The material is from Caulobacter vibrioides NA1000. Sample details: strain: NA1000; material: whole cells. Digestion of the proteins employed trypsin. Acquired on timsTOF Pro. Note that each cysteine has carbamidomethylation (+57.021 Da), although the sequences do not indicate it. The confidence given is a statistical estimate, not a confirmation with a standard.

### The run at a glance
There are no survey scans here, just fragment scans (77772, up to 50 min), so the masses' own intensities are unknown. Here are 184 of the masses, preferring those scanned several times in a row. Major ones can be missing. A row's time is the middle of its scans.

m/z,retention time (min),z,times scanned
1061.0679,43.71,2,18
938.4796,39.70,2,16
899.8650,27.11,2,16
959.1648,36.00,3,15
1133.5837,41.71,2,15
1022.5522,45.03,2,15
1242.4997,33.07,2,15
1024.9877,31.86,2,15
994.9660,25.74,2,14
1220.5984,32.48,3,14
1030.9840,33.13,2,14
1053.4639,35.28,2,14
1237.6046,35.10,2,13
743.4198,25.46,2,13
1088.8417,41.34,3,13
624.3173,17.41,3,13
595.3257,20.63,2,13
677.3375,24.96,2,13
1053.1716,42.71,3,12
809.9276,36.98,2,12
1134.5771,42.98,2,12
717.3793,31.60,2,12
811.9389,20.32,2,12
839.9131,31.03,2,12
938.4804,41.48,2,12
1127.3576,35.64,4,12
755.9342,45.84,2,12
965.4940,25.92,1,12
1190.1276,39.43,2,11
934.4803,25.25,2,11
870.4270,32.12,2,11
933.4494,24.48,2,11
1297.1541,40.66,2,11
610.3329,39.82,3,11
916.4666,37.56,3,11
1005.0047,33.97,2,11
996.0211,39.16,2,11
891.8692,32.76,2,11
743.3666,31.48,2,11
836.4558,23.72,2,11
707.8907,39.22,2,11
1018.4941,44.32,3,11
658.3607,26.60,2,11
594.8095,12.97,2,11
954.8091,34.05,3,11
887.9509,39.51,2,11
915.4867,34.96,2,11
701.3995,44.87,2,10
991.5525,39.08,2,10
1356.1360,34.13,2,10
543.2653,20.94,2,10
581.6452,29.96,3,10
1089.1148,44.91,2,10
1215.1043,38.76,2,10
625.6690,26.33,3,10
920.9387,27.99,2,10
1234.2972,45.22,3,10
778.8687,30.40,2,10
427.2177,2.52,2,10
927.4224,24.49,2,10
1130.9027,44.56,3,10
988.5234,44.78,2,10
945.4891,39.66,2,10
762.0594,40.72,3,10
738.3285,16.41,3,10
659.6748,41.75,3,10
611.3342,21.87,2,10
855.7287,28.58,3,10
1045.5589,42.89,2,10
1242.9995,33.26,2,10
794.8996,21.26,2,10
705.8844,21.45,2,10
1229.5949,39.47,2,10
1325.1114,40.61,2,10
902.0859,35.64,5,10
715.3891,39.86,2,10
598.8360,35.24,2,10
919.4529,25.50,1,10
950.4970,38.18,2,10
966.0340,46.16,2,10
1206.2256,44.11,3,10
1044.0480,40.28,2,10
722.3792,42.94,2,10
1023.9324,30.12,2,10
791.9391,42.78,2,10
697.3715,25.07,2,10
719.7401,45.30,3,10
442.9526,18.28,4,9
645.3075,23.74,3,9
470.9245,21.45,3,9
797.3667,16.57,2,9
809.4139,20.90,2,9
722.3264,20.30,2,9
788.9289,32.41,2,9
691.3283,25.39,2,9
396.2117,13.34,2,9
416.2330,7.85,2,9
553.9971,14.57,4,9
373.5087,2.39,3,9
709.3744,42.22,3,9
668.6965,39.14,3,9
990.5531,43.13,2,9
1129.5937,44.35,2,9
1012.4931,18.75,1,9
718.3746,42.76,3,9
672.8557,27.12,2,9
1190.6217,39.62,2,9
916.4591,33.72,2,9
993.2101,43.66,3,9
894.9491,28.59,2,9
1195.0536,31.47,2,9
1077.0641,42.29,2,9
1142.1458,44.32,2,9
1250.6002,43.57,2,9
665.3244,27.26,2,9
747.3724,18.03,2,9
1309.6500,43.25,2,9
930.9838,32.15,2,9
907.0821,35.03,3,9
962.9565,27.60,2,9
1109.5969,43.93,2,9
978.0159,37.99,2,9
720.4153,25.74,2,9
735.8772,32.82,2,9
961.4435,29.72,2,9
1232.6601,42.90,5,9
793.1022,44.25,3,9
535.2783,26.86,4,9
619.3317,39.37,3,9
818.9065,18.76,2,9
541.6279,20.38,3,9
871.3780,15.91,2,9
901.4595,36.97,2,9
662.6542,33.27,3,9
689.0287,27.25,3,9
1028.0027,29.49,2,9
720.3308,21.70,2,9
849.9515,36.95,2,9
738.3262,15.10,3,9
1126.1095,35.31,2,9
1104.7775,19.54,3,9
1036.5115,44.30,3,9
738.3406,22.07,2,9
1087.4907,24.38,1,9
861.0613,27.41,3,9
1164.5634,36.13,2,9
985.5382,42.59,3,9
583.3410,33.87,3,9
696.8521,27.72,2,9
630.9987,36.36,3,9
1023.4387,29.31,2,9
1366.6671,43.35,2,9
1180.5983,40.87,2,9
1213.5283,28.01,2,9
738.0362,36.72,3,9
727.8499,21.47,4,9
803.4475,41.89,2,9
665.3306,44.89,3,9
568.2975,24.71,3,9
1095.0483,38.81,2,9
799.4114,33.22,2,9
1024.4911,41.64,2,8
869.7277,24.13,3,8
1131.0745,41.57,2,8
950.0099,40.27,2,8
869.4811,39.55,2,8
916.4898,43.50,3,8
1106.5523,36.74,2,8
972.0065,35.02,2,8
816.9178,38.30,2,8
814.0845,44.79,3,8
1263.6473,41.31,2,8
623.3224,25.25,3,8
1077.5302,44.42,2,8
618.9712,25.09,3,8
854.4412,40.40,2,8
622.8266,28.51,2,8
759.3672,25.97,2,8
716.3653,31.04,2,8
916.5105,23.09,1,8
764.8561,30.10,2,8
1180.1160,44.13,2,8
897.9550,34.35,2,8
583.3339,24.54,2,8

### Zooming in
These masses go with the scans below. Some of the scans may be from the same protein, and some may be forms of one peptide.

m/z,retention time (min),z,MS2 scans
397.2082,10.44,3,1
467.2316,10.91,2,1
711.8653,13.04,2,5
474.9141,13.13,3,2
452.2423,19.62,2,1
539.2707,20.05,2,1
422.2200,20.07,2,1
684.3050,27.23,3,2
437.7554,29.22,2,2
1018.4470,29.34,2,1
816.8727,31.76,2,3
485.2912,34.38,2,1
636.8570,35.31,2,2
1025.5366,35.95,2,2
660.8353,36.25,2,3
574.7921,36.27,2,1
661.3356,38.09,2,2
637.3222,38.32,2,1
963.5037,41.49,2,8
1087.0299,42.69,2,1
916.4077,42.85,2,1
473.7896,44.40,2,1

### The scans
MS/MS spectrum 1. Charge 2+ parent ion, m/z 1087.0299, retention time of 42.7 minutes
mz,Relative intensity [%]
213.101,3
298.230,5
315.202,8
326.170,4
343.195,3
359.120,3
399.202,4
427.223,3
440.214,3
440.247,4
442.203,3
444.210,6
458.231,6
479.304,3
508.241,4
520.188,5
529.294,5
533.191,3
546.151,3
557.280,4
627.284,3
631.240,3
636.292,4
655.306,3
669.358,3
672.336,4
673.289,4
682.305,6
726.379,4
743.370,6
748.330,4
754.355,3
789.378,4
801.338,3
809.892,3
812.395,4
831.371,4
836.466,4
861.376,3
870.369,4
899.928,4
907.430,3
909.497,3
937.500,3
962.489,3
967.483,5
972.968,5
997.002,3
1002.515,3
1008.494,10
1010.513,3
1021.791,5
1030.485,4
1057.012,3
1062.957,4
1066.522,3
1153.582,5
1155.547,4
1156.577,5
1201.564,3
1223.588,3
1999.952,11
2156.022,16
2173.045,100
Likeliest peptide: ATGIDVNM[Oxidation]SLFATNDELFAK
Confidence: low, 60%
Protein: Putrescine-binding periplasmic protein (CCNA_03239, A0A0H3CBV6), if the peptide is right
What each peak is: 315.202 [a4+], 343.195 [b4+], 440.214 [b5-H2O+], 458.231 [b5+], 801.338 [b8-NH3+], 907.430 [y16-NH3++], 1008.494 [y9+], 1155.547 [y10+], 2173.045 [precursor+]

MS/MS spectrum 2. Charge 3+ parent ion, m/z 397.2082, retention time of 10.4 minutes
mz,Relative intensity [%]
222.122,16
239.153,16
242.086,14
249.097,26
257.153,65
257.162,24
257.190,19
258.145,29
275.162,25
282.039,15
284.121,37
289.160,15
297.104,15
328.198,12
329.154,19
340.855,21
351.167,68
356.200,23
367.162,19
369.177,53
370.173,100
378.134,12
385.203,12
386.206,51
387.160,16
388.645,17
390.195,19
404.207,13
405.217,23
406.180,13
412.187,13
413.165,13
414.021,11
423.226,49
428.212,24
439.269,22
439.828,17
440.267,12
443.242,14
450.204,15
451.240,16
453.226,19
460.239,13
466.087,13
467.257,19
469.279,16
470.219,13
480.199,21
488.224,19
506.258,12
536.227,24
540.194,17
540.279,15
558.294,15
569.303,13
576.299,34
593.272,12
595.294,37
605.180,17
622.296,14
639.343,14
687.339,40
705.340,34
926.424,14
Likeliest peptide: QKEVEATEQK
Confidence: high, 98%
Protein: OmpH-like outer membrane protein (CCNA_01991, A0A0H3C992)
What each peak is: 239.153 [b2-H2O+], 257.162 [b2+], 258.145 [y2-NH3+], 369.177 [b3-NH3+], 386.206 [b3+], 404.207 [y3+], 467.257 [b4-H2O+], 558.294 [y5-H2O+], 576.299 [y5+], 687.339 [y6-H2O+], 705.340 [y6+]

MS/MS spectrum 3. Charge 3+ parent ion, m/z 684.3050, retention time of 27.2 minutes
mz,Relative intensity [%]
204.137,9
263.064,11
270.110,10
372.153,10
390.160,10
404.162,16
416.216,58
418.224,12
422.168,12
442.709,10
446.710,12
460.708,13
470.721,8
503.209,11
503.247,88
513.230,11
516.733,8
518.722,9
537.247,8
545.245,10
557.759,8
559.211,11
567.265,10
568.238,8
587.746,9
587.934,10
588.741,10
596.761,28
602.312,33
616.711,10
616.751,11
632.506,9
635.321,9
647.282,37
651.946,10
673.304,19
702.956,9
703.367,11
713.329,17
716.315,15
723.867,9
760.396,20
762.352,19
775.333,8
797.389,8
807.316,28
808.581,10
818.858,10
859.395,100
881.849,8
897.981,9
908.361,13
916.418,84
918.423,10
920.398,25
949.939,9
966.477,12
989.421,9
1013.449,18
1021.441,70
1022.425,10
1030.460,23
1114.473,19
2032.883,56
Likeliest peptide: M[Oxidation]DRDICITNGPCVSPDGK
Confidence: high, 99%
Protein: D-xylonolactone lactonase (xylC, Q9A9Z1)
What each peak is: 204.137 [y2+], 270.110 [int. PDG], 404.162 [b6++], 416.216 [y4+], 460.708 [b7++], 503.247 [y5+], 568.238 [b9++], 587.746 [b10-H2O++], 596.761 [b10++], 602.312 [y6+], 647.282 [b5+], 762.352 [y7+], 807.316 [b6+], 859.395 [y8+], 916.418 [y9+], 920.398 [b7+], 1013.449 [y10-NH3+], 1021.441 [b8+], 1030.460 [y10+], 1114.473 [y11-NH3+]

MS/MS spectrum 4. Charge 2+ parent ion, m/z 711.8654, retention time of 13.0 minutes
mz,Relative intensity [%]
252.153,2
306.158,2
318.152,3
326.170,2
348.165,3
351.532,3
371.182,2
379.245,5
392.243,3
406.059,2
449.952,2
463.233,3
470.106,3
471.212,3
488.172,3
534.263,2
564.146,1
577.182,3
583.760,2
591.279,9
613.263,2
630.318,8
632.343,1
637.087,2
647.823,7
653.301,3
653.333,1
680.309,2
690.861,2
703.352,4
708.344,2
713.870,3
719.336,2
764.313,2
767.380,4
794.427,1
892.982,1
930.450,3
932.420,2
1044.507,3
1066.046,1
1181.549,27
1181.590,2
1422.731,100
Likeliest peptide: KIHNYHPATGER
Confidence: high, 99%
Protein: D-xylonolactone lactonase (xylC, Q9A9Z1)
What each peak is: 306.158 [int. HPA], 379.245 [b3+], 591.279 [y10++], 630.318 [y6+], 647.823 [y11++], 703.352 [precursor-NH3++], 767.380 [y7+], 930.450 [y8+], 1181.549 [y10+], 1422.731 [precursor+]

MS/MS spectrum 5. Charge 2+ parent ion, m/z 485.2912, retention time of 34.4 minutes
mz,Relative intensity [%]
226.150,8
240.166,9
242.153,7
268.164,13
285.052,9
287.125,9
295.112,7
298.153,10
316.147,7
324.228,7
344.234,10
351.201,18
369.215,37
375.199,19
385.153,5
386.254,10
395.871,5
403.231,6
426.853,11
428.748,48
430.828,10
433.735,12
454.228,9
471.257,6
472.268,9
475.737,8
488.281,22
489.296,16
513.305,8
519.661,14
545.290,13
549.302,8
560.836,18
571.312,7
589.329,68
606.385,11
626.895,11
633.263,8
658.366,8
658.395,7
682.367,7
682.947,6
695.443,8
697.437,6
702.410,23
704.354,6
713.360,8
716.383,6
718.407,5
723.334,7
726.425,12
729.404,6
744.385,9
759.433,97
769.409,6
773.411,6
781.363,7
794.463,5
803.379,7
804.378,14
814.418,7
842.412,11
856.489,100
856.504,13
Likeliest peptide: LPGLTIAER
Confidence: high, 99%
Protein: Uncharacterized protein (CCNA_00655, A0A0H3C5Z0)
What each peak is: 240.166 [a3+], 268.164 [b3+], 369.215 [int. PGLT], 375.199 [y3+], 428.748 [y8++], 471.257 [y4-NH3+], 488.281 [y4+], 571.312 [y5-H2O+], 589.329 [y5+], 702.410 [y6+], 759.433 [y7+], 856.489 [y8+]

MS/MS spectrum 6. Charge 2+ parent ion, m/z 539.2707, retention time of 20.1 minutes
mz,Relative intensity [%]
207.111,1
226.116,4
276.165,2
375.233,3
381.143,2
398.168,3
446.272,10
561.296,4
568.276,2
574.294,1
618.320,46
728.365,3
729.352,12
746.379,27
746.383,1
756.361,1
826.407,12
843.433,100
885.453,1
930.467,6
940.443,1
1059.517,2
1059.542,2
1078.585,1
Likeliest peptide: FSPQGDAVTR
Confidence: high, 99%
Protein: D-xylonolactone lactonase (xylC, Q9A9Z1)
What each peak is: 207.111 [a2+], 226.116 [int. PQ], 276.165 [y2+], 375.233 [y3+], 398.168 [int. PQGD], 446.272 [y4+], 561.296 [y5+], 568.276 [int. PQGDAV], 618.320 [y6+], 728.365 [y7-H2O+], 729.352 [y7-NH3+], 746.379 [y7+], 826.407 [y8-NH3+], 843.433 [y8+], 930.467 [y9+]

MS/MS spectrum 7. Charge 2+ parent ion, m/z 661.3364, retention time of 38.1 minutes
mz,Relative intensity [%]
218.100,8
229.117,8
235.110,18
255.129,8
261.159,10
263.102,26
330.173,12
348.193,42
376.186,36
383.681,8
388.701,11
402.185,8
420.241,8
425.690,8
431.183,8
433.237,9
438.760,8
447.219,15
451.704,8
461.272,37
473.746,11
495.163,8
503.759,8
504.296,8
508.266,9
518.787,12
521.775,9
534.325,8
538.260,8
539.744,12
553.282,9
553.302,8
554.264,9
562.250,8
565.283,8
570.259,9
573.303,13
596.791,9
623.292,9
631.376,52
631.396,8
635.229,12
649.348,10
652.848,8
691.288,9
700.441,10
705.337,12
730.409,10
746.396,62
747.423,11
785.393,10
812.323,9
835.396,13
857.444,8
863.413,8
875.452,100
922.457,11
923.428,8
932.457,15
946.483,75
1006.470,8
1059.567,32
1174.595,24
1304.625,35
Likeliest peptide: FDLAEDGLLSNK
Confidence: high, 99%
Protein: D-xylonolactone lactonase (xylC, Q9A9Z1)
What each peak is: 229.117 [int. DL], 235.110 [a2+], 261.159 [y2+], 263.102 [b2+], 330.173 [y3-H2O+], 376.186 [b3+], 447.219 [b4+], 461.272 [y4+], 473.746 [y9++], 521.775 [y10-NH3++], 631.376 [y6+], 691.288 [b6+], 746.396 [y7+], 857.444 [y8-H2O+], 875.452 [y8+], 946.483 [y9+], 1059.567 [y10+], 1174.595 [y11+]

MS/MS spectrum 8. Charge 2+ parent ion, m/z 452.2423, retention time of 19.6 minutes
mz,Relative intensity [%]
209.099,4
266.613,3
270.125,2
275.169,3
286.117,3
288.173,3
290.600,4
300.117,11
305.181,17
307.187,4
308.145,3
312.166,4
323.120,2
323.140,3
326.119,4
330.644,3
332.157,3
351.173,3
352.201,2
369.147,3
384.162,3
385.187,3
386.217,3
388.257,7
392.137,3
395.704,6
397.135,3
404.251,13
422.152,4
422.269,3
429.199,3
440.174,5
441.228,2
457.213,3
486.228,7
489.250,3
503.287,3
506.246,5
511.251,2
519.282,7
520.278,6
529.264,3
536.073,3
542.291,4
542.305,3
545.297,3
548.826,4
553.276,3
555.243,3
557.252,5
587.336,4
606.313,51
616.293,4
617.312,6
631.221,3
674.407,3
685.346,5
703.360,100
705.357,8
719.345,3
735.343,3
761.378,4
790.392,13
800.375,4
Likeliest peptide: LSPSDVSAK
Confidence: high, 99%
Protein: Phosphoglucomutase (CCNA_00083, A0A0H3C2P3)
What each peak is: 300.117 [int. PSD], 305.181 [y3+], 395.704 [y8++], 404.251 [y4+], 519.282 [y5+], 606.313 [y6+], 685.346 [y7-H2O+], 703.360 [y7+], 790.392 [y8+]

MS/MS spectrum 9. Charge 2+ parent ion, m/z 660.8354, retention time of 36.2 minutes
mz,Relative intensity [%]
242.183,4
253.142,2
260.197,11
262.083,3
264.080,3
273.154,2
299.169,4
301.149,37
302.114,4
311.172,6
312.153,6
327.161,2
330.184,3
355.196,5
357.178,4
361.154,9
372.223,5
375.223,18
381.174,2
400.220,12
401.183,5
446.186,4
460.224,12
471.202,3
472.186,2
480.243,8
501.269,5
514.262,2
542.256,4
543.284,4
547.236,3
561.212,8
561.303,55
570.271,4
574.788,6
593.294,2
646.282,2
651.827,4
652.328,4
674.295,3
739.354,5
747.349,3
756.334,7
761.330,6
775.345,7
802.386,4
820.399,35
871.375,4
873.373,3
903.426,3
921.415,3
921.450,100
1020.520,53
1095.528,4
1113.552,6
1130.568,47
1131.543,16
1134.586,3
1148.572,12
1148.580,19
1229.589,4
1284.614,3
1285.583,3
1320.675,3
Likeliest peptide: TAQVTCVWDLK
Confidence: high, 99%
Protein: D-xylonolactone lactonase (xylC, Q9A9Z1)
What each peak is: 260.197 [y2+], 273.154 [a3+], 299.169 [int. AQV], 301.149 [b3+], 302.114 [int. WD], 361.154 [int. VTC], 372.223 [a4+], 375.223 [y3+], 400.220 [b4+], 401.183 [int. VWD], 446.186 [int. CVW], 460.224 [int. VTCV], 501.269 [b5+], 543.284 [y4-H2O+], 547.236 [int. TCVW], 561.212 [int. CVWD], 561.303 [y4+], 574.788 [y9++], 651.827 [precursor-H2O++], 652.328 [precursor-NH3++], 802.386 [y6-H2O+], 820.399 [y6+], 921.450 [y7+], 1020.520 [y8+], 1130.568 [y9-H2O+], 1131.543 [y9-NH3+], 1148.580 [y9+]

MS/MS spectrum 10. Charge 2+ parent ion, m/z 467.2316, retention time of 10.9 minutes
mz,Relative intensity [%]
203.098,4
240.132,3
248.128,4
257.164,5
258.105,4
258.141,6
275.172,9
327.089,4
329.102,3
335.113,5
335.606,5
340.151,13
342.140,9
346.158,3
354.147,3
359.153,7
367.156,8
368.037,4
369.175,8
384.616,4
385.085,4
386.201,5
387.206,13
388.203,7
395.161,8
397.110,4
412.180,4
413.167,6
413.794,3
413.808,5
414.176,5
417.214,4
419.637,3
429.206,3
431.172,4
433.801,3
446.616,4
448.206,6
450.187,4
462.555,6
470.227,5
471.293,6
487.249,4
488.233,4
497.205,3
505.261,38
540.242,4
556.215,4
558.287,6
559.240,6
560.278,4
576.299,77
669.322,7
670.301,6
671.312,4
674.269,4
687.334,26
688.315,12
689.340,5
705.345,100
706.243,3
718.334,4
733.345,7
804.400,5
Likeliest peptide: EVEATEQK
Confidence: high, 99%
Protein: OmpH-like outer membrane protein (CCNA_01991, A0A0H3C992)
What each peak is: 258.141 [y2-NH3+], 275.172 [y2+], 340.151 [b3-H2O+], 359.153 [int. TEQ], 386.201 [y3-H2O+], 429.206 [b4+], 487.249 [y4-H2O+], 488.233 [y4-NH3+], 505.261 [y4+], 558.287 [y5-H2O+], 576.299 [y5+], 687.334 [y6-H2O+], 688.315 [y6-NH3+], 705.345 [y6+], 804.400 [y7+]

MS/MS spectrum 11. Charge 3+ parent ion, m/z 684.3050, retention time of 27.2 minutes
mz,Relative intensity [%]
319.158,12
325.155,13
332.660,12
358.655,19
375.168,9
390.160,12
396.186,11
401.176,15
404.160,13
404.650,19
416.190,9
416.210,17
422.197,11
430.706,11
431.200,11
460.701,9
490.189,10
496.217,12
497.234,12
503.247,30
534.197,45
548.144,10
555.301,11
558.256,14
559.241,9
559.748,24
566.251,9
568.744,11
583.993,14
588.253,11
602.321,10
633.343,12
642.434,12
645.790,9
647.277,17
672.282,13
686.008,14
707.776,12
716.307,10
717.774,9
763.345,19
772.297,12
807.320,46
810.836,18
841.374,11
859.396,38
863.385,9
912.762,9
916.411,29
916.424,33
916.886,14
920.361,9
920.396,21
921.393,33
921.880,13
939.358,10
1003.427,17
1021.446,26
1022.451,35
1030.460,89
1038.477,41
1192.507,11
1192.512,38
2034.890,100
The same precursor as scan 3 and at about the same time. Recurring here: scan 3's b7++, b8+, y4+, y5+, y6+, y8+, y9+ and y10+.
Likeliest peptide: M[Oxidation]DRDICITNGPCVSPDGK
Confidence: high, 99%
Protein: D-xylonolactone lactonase (xylC, Q9A9Z1)
What each peak is: 319.158 [y3+], 375.168 [int. CIT], 404.160 [b6++], 416.210 [y4+], 460.701 [b7++], 503.247 [y5+], 534.197 [b4+], 559.241 [b9-H2O++], 566.251 [y11++], 588.253 [b10-NH3++], 602.321 [y6+], 647.277 [b5+], 716.307 [b12-H2O++], 807.320 [b6+], 841.374 [y8-H2O+], 859.396 [y8+], 916.424 [y9+], 920.396 [b7+], 1003.427 [b8-H2O+], 1021.446 [b8+], 1030.460 [y10+], 1192.507 [b10+]

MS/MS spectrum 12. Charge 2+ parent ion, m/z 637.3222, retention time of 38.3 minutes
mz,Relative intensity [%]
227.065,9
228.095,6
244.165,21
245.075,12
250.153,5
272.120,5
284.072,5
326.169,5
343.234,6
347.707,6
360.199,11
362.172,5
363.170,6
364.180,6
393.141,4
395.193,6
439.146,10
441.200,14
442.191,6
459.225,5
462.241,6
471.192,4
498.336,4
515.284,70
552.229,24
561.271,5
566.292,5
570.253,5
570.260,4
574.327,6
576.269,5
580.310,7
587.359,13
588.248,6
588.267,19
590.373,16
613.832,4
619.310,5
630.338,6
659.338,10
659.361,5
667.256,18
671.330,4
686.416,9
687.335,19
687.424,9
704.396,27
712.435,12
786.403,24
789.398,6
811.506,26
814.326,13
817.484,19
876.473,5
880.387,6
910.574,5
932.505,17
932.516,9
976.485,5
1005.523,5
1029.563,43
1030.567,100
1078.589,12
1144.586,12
Likeliest peptide: EDPDLDFVVPK
Confidence: high, 99%
Protein: Putrescine-binding periplasmic protein (CCNA_03239, A0A0H3CBV6)
What each peak is: 227.065 [b2-H2O+], 244.165 [y2+], 245.075 [b2+], 326.169 [int. PDL], 343.234 [y3+], 362.172 [int. DFV], 439.146 [b4-H2O+], 441.200 [int. DPDL], 515.284 [y9++], 552.229 [b5-H2O+], 588.267 [int. PDLDF], 667.256 [b6-H2O+], 687.335 [int. PDLDFV], 704.396 [y6+], 814.326 [b7-H2O+], 817.484 [y7+], 932.505 [y8+], 1029.563 [y9+], 1144.586 [y10+]

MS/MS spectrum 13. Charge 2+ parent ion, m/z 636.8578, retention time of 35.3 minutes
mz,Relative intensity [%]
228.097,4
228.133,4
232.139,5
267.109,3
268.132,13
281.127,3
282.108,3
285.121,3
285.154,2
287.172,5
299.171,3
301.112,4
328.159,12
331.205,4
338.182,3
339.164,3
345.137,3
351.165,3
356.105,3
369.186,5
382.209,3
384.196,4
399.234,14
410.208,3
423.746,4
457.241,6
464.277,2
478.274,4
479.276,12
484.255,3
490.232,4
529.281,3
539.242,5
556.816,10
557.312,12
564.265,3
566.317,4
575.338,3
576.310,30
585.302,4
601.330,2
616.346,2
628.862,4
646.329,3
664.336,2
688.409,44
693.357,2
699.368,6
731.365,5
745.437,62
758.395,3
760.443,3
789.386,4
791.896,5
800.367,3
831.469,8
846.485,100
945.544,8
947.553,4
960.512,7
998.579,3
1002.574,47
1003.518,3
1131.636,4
Likeliest peptide: AAQGVTGPLFVGR
Confidence: high, 99%
Protein: Phosphoglucomutase (CCNA_00083, A0A0H3C2P3)
What each peak is: 232.139 [y2+], 285.154 [int. QGV], 328.159 [b4+], 331.205 [y3+], 410.208 [b5-NH3+], 423.746 [y8++], 464.277 [y9-H2O++], 478.274 [y4+], 556.816 [y11-H2O++], 557.312 [y11-NH3++], 585.302 [b7+], 601.330 [y12++], 664.336 [b8-H2O+], 688.409 [y6+], 745.437 [y7+], 846.485 [y8+], 945.544 [y9+], 1002.574 [y10+]
Likely also present: GTGVEAAIPGAFGK, charge 2, m/z 637.84; its peaks: 576.310 [y6+], 699.368 [b8+], 831.469 [y9+], 960.512 [y10+]

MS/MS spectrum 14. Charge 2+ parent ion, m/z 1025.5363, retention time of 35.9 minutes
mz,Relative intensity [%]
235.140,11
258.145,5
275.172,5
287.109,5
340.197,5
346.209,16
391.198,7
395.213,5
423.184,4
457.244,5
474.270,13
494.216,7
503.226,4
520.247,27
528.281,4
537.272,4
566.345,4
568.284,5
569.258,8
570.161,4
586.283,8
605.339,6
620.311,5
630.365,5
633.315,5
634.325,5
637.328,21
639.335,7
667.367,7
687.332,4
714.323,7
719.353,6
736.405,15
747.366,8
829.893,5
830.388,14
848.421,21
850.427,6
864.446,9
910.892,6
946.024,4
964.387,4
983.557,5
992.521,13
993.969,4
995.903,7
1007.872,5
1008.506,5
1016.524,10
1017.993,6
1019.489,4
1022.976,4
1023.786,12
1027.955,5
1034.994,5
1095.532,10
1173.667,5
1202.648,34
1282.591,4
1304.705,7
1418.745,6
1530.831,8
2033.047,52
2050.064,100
Likeliest peptide: VYQELNTPIQQVYQAQK
Confidence: high, 99%
Protein: OmpH-like outer membrane protein (CCNA_01991, A0A0H3C992)
What each peak is: 235.140 [a2+], 258.145 [y2-NH3+], 275.172 [y2+], 346.209 [y3+], 391.198 [b3+], 457.244 [y4-NH3+], 474.270 [y4+], 520.247 [b4+], 620.311 [y5-NH3+], 633.315 [b5+], 637.328 [y5+], 736.405 [y6+], 747.366 [b6+], 830.388 [b7-H2O+], 848.421 [b7+], 864.446 [y7+], 992.521 [y8+], 1016.524 [precursor-H2O++], 1202.648 [y10+], 1530.831 [y13+], 2050.064 [precursor+]

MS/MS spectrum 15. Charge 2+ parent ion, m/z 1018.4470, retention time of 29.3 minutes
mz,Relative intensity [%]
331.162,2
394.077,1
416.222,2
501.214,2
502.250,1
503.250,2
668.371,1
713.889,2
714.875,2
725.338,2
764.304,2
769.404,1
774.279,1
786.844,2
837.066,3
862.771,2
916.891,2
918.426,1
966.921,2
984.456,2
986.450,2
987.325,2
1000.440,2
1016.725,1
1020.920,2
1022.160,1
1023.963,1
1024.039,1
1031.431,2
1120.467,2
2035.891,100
Likeliest peptide: MDRDICITN[Deamidated]GPCVSPDGK
Confidence: low, 60%
Protein: D-xylonolactone lactonase (xylC, Q9A9Z1), if the peptide is right
What each peak is: 416.222 [y4+], 503.250 [y5+], 774.279 [b6-NH3+], 916.891 [b16++], 1031.431 [y10+], 1120.467 [b9+], 2035.891 [precursor+]

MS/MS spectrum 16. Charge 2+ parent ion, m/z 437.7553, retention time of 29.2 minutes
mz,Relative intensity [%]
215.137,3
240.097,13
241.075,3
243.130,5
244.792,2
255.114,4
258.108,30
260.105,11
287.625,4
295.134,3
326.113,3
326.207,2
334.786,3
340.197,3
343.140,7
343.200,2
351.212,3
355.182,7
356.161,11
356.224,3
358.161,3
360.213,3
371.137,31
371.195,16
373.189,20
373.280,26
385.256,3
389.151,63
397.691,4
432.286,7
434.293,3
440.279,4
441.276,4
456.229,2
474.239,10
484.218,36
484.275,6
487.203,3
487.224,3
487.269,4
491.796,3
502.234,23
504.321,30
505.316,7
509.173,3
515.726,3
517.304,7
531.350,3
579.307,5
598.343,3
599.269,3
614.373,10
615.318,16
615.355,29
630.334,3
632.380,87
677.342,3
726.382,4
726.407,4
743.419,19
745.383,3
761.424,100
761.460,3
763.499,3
Likeliest peptide: IEQMLIK
Confidence: high, 99%
Protein: Putrescine-binding periplasmic protein (CCNA_03239, A0A0H3CBV6)
What each peak is: 215.137 [a2+], 240.097 [int. EQ-H2O], 258.108 [int. EQ], 260.105 [int. QM], 343.200 [a3+], 371.137 [int. EQM-H2O], 371.195 [b3+], 373.189 [int. QML], 373.280 [y3+], 389.151 [int. EQM], 474.239 [a4+], 484.218 [b4-H2O+], 502.234 [b4+], 504.321 [y4+], 615.318 [b5+], 615.355 [y5-NH3+], 632.380 [y5+], 743.419 [y6-H2O+], 761.424 [y6+]

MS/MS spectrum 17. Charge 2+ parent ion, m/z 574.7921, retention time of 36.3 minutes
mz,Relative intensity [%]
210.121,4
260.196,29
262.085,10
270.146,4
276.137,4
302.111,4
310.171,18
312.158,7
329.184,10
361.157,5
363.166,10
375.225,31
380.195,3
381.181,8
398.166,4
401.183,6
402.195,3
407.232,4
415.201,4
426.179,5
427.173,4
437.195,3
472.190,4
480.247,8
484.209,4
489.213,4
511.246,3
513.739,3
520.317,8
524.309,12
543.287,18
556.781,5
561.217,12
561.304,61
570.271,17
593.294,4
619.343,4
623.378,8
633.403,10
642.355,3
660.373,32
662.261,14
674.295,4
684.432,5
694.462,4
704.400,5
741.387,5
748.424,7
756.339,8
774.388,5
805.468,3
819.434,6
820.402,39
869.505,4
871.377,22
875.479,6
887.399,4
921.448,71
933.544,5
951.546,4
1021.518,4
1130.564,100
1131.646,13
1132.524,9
Relative to scan 9, this peptide measures about 172.09 Da lighter. Recurring here: that scan's y2+, y3+, y4+, y6+ and y7+. Shifted by that mass: scan 9's b5+ to 329.184 (b3+ here).
Likeliest peptide: QVTCVWDLK
Confidence: high, 99%
Protein: D-xylonolactone lactonase (xylC, Q9A9Z1)
What each peak is: 210.121 [b2-H2O+], 260.196 [y2+], 262.085 [int. TC], 312.158 [b3-NH3+], 329.184 [b3+], 361.157 [int. VTC], 375.225 [y3+], 401.183 [int. VWD], 402.195 [y6-NH3++], 415.201 [int. WDL], 472.190 [b4-NH3+], 489.213 [b4+], 543.287 [y4-H2O+], 561.217 [int. CVWD], 561.304 [y4+], 570.271 [b5-H2O+], 642.355 [y5-H2O+], 660.373 [y5+], 820.402 [y6+], 871.377 [b7-H2O+], 921.448 [y7+]

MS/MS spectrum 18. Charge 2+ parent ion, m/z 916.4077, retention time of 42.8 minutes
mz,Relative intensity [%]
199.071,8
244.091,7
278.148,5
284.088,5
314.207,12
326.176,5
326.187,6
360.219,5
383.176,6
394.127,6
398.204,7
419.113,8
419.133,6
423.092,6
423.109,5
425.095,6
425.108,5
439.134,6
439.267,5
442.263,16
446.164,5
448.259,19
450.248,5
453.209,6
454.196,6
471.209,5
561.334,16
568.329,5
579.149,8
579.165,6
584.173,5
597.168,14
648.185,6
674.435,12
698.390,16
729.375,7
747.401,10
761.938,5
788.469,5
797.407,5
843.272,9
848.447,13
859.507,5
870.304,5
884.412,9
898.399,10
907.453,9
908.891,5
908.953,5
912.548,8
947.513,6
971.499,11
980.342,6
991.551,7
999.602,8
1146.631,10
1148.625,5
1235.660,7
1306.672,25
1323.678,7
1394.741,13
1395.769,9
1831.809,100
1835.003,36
Likeliest peptide: M[Oxidation]DCSSSSAMANLIGIMK
Confidence: high, 99%
Protein: Phosphoglucomutase (CCNA_00083, A0A0H3C2P3)
What each peak is: 199.071 [b2-CH4SO+], 278.148 [y2+], 448.259 [y4+], 561.334 [y5+], 579.149 [b5-H2O+], 597.168 [b5+], 674.435 [y6+], 788.469 [y7+], 859.507 [y8+], 884.412 [precursor-CH4SO++], 980.342 [b10-CH4SO+], 1148.625 [y11+], 1235.660 [y12+], 1831.809 [precursor+]

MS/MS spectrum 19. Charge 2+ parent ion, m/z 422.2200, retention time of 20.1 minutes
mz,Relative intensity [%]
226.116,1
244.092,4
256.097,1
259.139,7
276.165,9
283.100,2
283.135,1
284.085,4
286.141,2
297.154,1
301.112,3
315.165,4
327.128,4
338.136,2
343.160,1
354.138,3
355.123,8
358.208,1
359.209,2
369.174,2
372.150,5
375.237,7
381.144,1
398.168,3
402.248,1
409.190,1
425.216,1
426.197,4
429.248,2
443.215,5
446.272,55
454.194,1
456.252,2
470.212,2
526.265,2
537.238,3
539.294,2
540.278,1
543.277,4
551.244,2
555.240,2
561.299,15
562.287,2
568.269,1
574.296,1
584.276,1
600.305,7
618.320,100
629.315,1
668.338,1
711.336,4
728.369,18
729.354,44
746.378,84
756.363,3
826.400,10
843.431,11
Compared with scan 6, this peptide measures about 234.10 Da lighter. The peaks in common include that scan's y2+, y3+, y4+, y5+, y6+ and y7+.
Likeliest peptide: PQGDAVTR
Confidence: high, 99%
Protein: D-xylonolactone lactonase (xylC, Q9A9Z1)
What each peak is: 226.116 [b2+], 244.092 [int. GDA], 259.139 [y2-NH3+], 276.165 [y2+], 283.135 [b3+], 286.141 [int. DAV], 301.112 [int. QGD], 343.160 [int. GDAV], 358.208 [y3-NH3+], 372.150 [int. QGDA], 375.237 [y3+], 381.144 [b4-NH3+], 398.168 [b4+], 429.248 [y4-NH3+], 446.272 [y4+], 540.278 [a6+], 551.244 [b6-NH3+], 561.299 [y5+], 568.269 [b6+], 600.305 [y6-H2O+], 618.320 [y6+], 728.369 [y7-H2O+], 729.354 [y7-NH3+], 746.378 [y7+], 843.431 [precursor+]

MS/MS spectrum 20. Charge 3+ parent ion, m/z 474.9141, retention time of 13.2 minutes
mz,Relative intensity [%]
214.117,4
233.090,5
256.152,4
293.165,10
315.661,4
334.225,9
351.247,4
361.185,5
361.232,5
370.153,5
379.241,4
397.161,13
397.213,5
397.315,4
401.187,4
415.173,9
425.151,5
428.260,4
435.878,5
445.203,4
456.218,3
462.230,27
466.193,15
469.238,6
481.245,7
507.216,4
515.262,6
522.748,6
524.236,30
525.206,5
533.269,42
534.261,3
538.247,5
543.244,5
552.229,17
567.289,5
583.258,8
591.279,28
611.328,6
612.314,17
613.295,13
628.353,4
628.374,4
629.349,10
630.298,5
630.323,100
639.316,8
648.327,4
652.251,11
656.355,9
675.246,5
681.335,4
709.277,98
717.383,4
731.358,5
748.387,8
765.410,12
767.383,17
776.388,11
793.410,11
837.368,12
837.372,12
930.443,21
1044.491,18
The same neutral mass as scan 4, at another charge and at about the same time. Recurring here: scan 4's b3+, y6+, y7+, y8+ and y10++.
Likeliest peptide: KIHNYHPATGER
Confidence: high, 99%
Protein: D-xylonolactone lactonase (xylC, Q9A9Z1)
What each peak is: 315.661 [y6++], 351.247 [a3+], 361.185 [y3+], 361.232 [b3-H2O+], 379.241 [b3+], 397.213 [b6++], 415.173 [int. HNY], 445.203 [y4-NH3+], 462.230 [y4+], 469.238 [precursor-NH3+++], 481.245 [b8++], 515.262 [y5-H2O+], 522.748 [y9++], 533.269 [y5+], 552.229 [int. HNYH], 591.279 [y10++], 612.314 [y6-H2O+], 613.295 [y6-NH3+], 630.323 [y6+], 639.316 [b5-NH3+], 656.355 [b5+], 767.383 [y7+], 776.388 [b6-NH3+], 793.410 [b6+], 930.443 [y8+], 1044.491 [y9+]

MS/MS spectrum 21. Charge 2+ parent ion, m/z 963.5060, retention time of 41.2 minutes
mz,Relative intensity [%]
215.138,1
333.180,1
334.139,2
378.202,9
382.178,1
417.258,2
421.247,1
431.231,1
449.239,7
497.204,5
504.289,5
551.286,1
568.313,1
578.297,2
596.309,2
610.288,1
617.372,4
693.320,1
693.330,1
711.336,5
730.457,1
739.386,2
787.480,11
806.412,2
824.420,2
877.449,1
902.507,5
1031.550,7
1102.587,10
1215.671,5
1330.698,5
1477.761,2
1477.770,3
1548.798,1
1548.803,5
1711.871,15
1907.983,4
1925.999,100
Likeliest peptide: TIYAFDLAEDGLLSNKR
Confidence: high, 99%
Protein: D-xylonolactone lactonase (xylC, Q9A9Z1)
What each peak is: 215.138 [b2+], 334.139 [int. AFD], 378.202 [b3+], 382.178 [int. YAF], 417.258 [y3+], 421.247 [a4+], 431.231 [b4-H2O+], 449.239 [b4+], 497.204 [int. YAFD], 504.289 [y4+], 568.313 [a5+], 578.297 [b5-H2O+], 596.309 [b5+], 617.372 [y5+], 693.320 [b6-H2O+], 711.336 [b6+], 730.457 [y6+], 739.386 [y13++], 787.480 [y7+], 806.412 [b7-H2O+], 824.420 [b7+], 877.449 [b8-H2O+], 902.507 [y8+], 1031.550 [y9+], 1102.587 [y10+], 1215.671 [y11+], 1330.698 [y12+], 1477.761 [y13+], 1548.803 [y14+], 1711.871 [y15+], 1925.999 [precursor+]

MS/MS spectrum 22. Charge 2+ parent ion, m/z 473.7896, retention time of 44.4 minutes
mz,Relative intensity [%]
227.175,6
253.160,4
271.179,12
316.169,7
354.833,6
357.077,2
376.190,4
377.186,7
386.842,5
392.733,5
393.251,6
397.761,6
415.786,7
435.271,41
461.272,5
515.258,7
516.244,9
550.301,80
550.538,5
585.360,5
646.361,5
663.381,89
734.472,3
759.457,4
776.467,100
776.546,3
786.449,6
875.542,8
Likeliest peptide: AVLLDFLR
Confidence: high, 99%
Protein: PaiB transcriptional regulator (CCNA_02649, A0A0H3C9L4)
What each peak is: 227.175 [int. LL], 271.179 [y2-NH3+], 376.190 [int. LDF], 435.271 [y3+], 550.301 [y4+], 646.361 [y5-NH3+], 663.381 [y5+], 776.467 [y6+], 875.542 [y7+]

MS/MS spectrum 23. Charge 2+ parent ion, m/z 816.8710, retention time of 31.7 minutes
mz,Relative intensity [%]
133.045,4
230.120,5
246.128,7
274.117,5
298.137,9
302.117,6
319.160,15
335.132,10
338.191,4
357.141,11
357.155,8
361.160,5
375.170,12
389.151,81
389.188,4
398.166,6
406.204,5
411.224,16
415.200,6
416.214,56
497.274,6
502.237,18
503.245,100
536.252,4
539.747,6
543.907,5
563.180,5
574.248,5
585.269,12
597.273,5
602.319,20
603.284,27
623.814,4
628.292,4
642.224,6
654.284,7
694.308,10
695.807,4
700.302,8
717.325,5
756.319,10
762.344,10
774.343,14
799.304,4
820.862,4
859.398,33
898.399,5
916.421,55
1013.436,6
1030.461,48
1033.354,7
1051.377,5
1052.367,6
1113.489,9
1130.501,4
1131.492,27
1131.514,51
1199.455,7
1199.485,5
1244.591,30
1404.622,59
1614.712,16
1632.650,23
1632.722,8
Against scan 3, the neutral mass is about 418.17 Da lighter. Shared peaks include scan 3's y4+, y5+, y6+, y7+, y8+, y9+ and y10+. Shifted by that mass: scan 3's b6+ to 389.151 (b3+ here), b7+ to 502.237 (b4+ here), b8+ to 603.284 (b5+ here).
Likeliest peptide: DICITNGPCVSPDGK
Confidence: high, 99%
Protein: D-xylonolactone lactonase (xylC, Q9A9Z1)
What each peak is: 133.045 [C(cam) immonium], 319.160 [y3+], 357.141 [int. SPDG], 361.160 [a3+], 375.170 [int. CIT], 389.151 [b3+], 416.214 [y4+], 502.237 [b4+], 503.245 [y5+], 585.269 [b5-H2O+], 602.319 [y6+], 603.284 [b5+], 694.308 [y13-NH3++], 700.302 [b6-NH3+], 717.325 [b6+], 762.344 [y7+], 774.343 [b7+], 859.398 [y8+], 898.399 [y9-H2O+], 916.421 [y9+], 1013.436 [b9-H2O+], 1030.461 [y10+], 1113.489 [b10-NH3+], 1130.501 [b10+], 1131.514 [y11+], 1244.591 [y12+], 1404.622 [y13+]

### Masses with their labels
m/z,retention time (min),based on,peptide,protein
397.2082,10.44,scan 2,QKEVEATEQK,OmpH-like outer membrane protein (A0A0H3C992)
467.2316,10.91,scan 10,EVEATEQK,OmpH-like outer membrane protein (A0A0H3C992)
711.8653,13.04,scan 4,KIHNYHPATGER,xylC
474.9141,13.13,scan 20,KIHNYHPATGER,xylC
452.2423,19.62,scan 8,LSPSDVSAK,Phosphoglucomutase (A0A0H3C2P3)
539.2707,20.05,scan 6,FSPQGDAVTR,xylC
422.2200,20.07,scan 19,PQGDAVTR,xylC
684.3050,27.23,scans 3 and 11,M[Oxidation]DRDICITNGPCVSPDGK,xylC
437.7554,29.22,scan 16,IEQMLIK,Putrescine-binding periplasmic protein (A0A0H3CBV6)
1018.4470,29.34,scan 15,MDRDICITN[Deamidated]GPCVSPDGK (uncertain),"xylC, if the peptide is right"
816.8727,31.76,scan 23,DICITNGPCVSPDGK,xylC
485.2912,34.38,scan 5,LPGLTIAER,Uncharacterized protein (A0A0H3C5Z0)
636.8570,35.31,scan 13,AAQGVTGPLFVGR,Phosphoglucomutase (A0A0H3C2P3)
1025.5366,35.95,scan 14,VYQELNTPIQQVYQAQK,OmpH-like outer membrane protein (A0A0H3C992)
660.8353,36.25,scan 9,TAQVTCVWDLK,xylC
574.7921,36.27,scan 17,QVTCVWDLK,xylC
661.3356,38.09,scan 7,FDLAEDGLLSNK,xylC
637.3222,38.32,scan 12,EDPDLDFVVPK,Putrescine-binding periplasmic protein (A0A0H3CBV6)
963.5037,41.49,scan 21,TIYAFDLAEDGLLSNKR,xylC
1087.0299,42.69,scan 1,ATGIDVNM[Oxidation]SLFATNDELFAK (uncertain),"Putrescine-binding periplasmic protein (A0A0H3CBV6), if the peptide is right"
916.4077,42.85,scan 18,M[Oxidation]DCSSSSAMANLIGIMK,Phosphoglucomutase (A0A0H3C2P3)
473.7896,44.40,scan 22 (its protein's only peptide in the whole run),AVLLDFLR,PaiB transcriptional regulator (A0A0H3C9L4) (rests on one peptide)

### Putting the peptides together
- Scans 2, 10 and 14: 3 peptides of OmpH-like outer membrane protein (CCNA_01991, A0A0H3C992). These scans cover residues 126-135 and 140-156 of its 212 residues.
- Scans 3, 4, 6, 7, 9, 11, 17, 19, 20, 21 and 23: 9 peptides of D-xylonolactone lactonase (xylC, Q9A9Z1). These scans cover residues 2-12, 35-46, 137-154, 165-181 and 218-227 of its 289 residues. Scan 15 may belong here too.
- Scans 8, 13 and 18: 3 peptides of Phosphoglucomutase (CCNA_00083, A0A0H3C2P3). These scans cover residues 72-84, 276-292 and 464-472 of its 546 residues.
- Scans 12 and 16: 2 peptides of Putrescine-binding periplasmic protein (CCNA_03239, A0A0H3CBV6). These scans cover residues 215-221 and 259-269 of its 368 residues. Scan 1 may belong here too.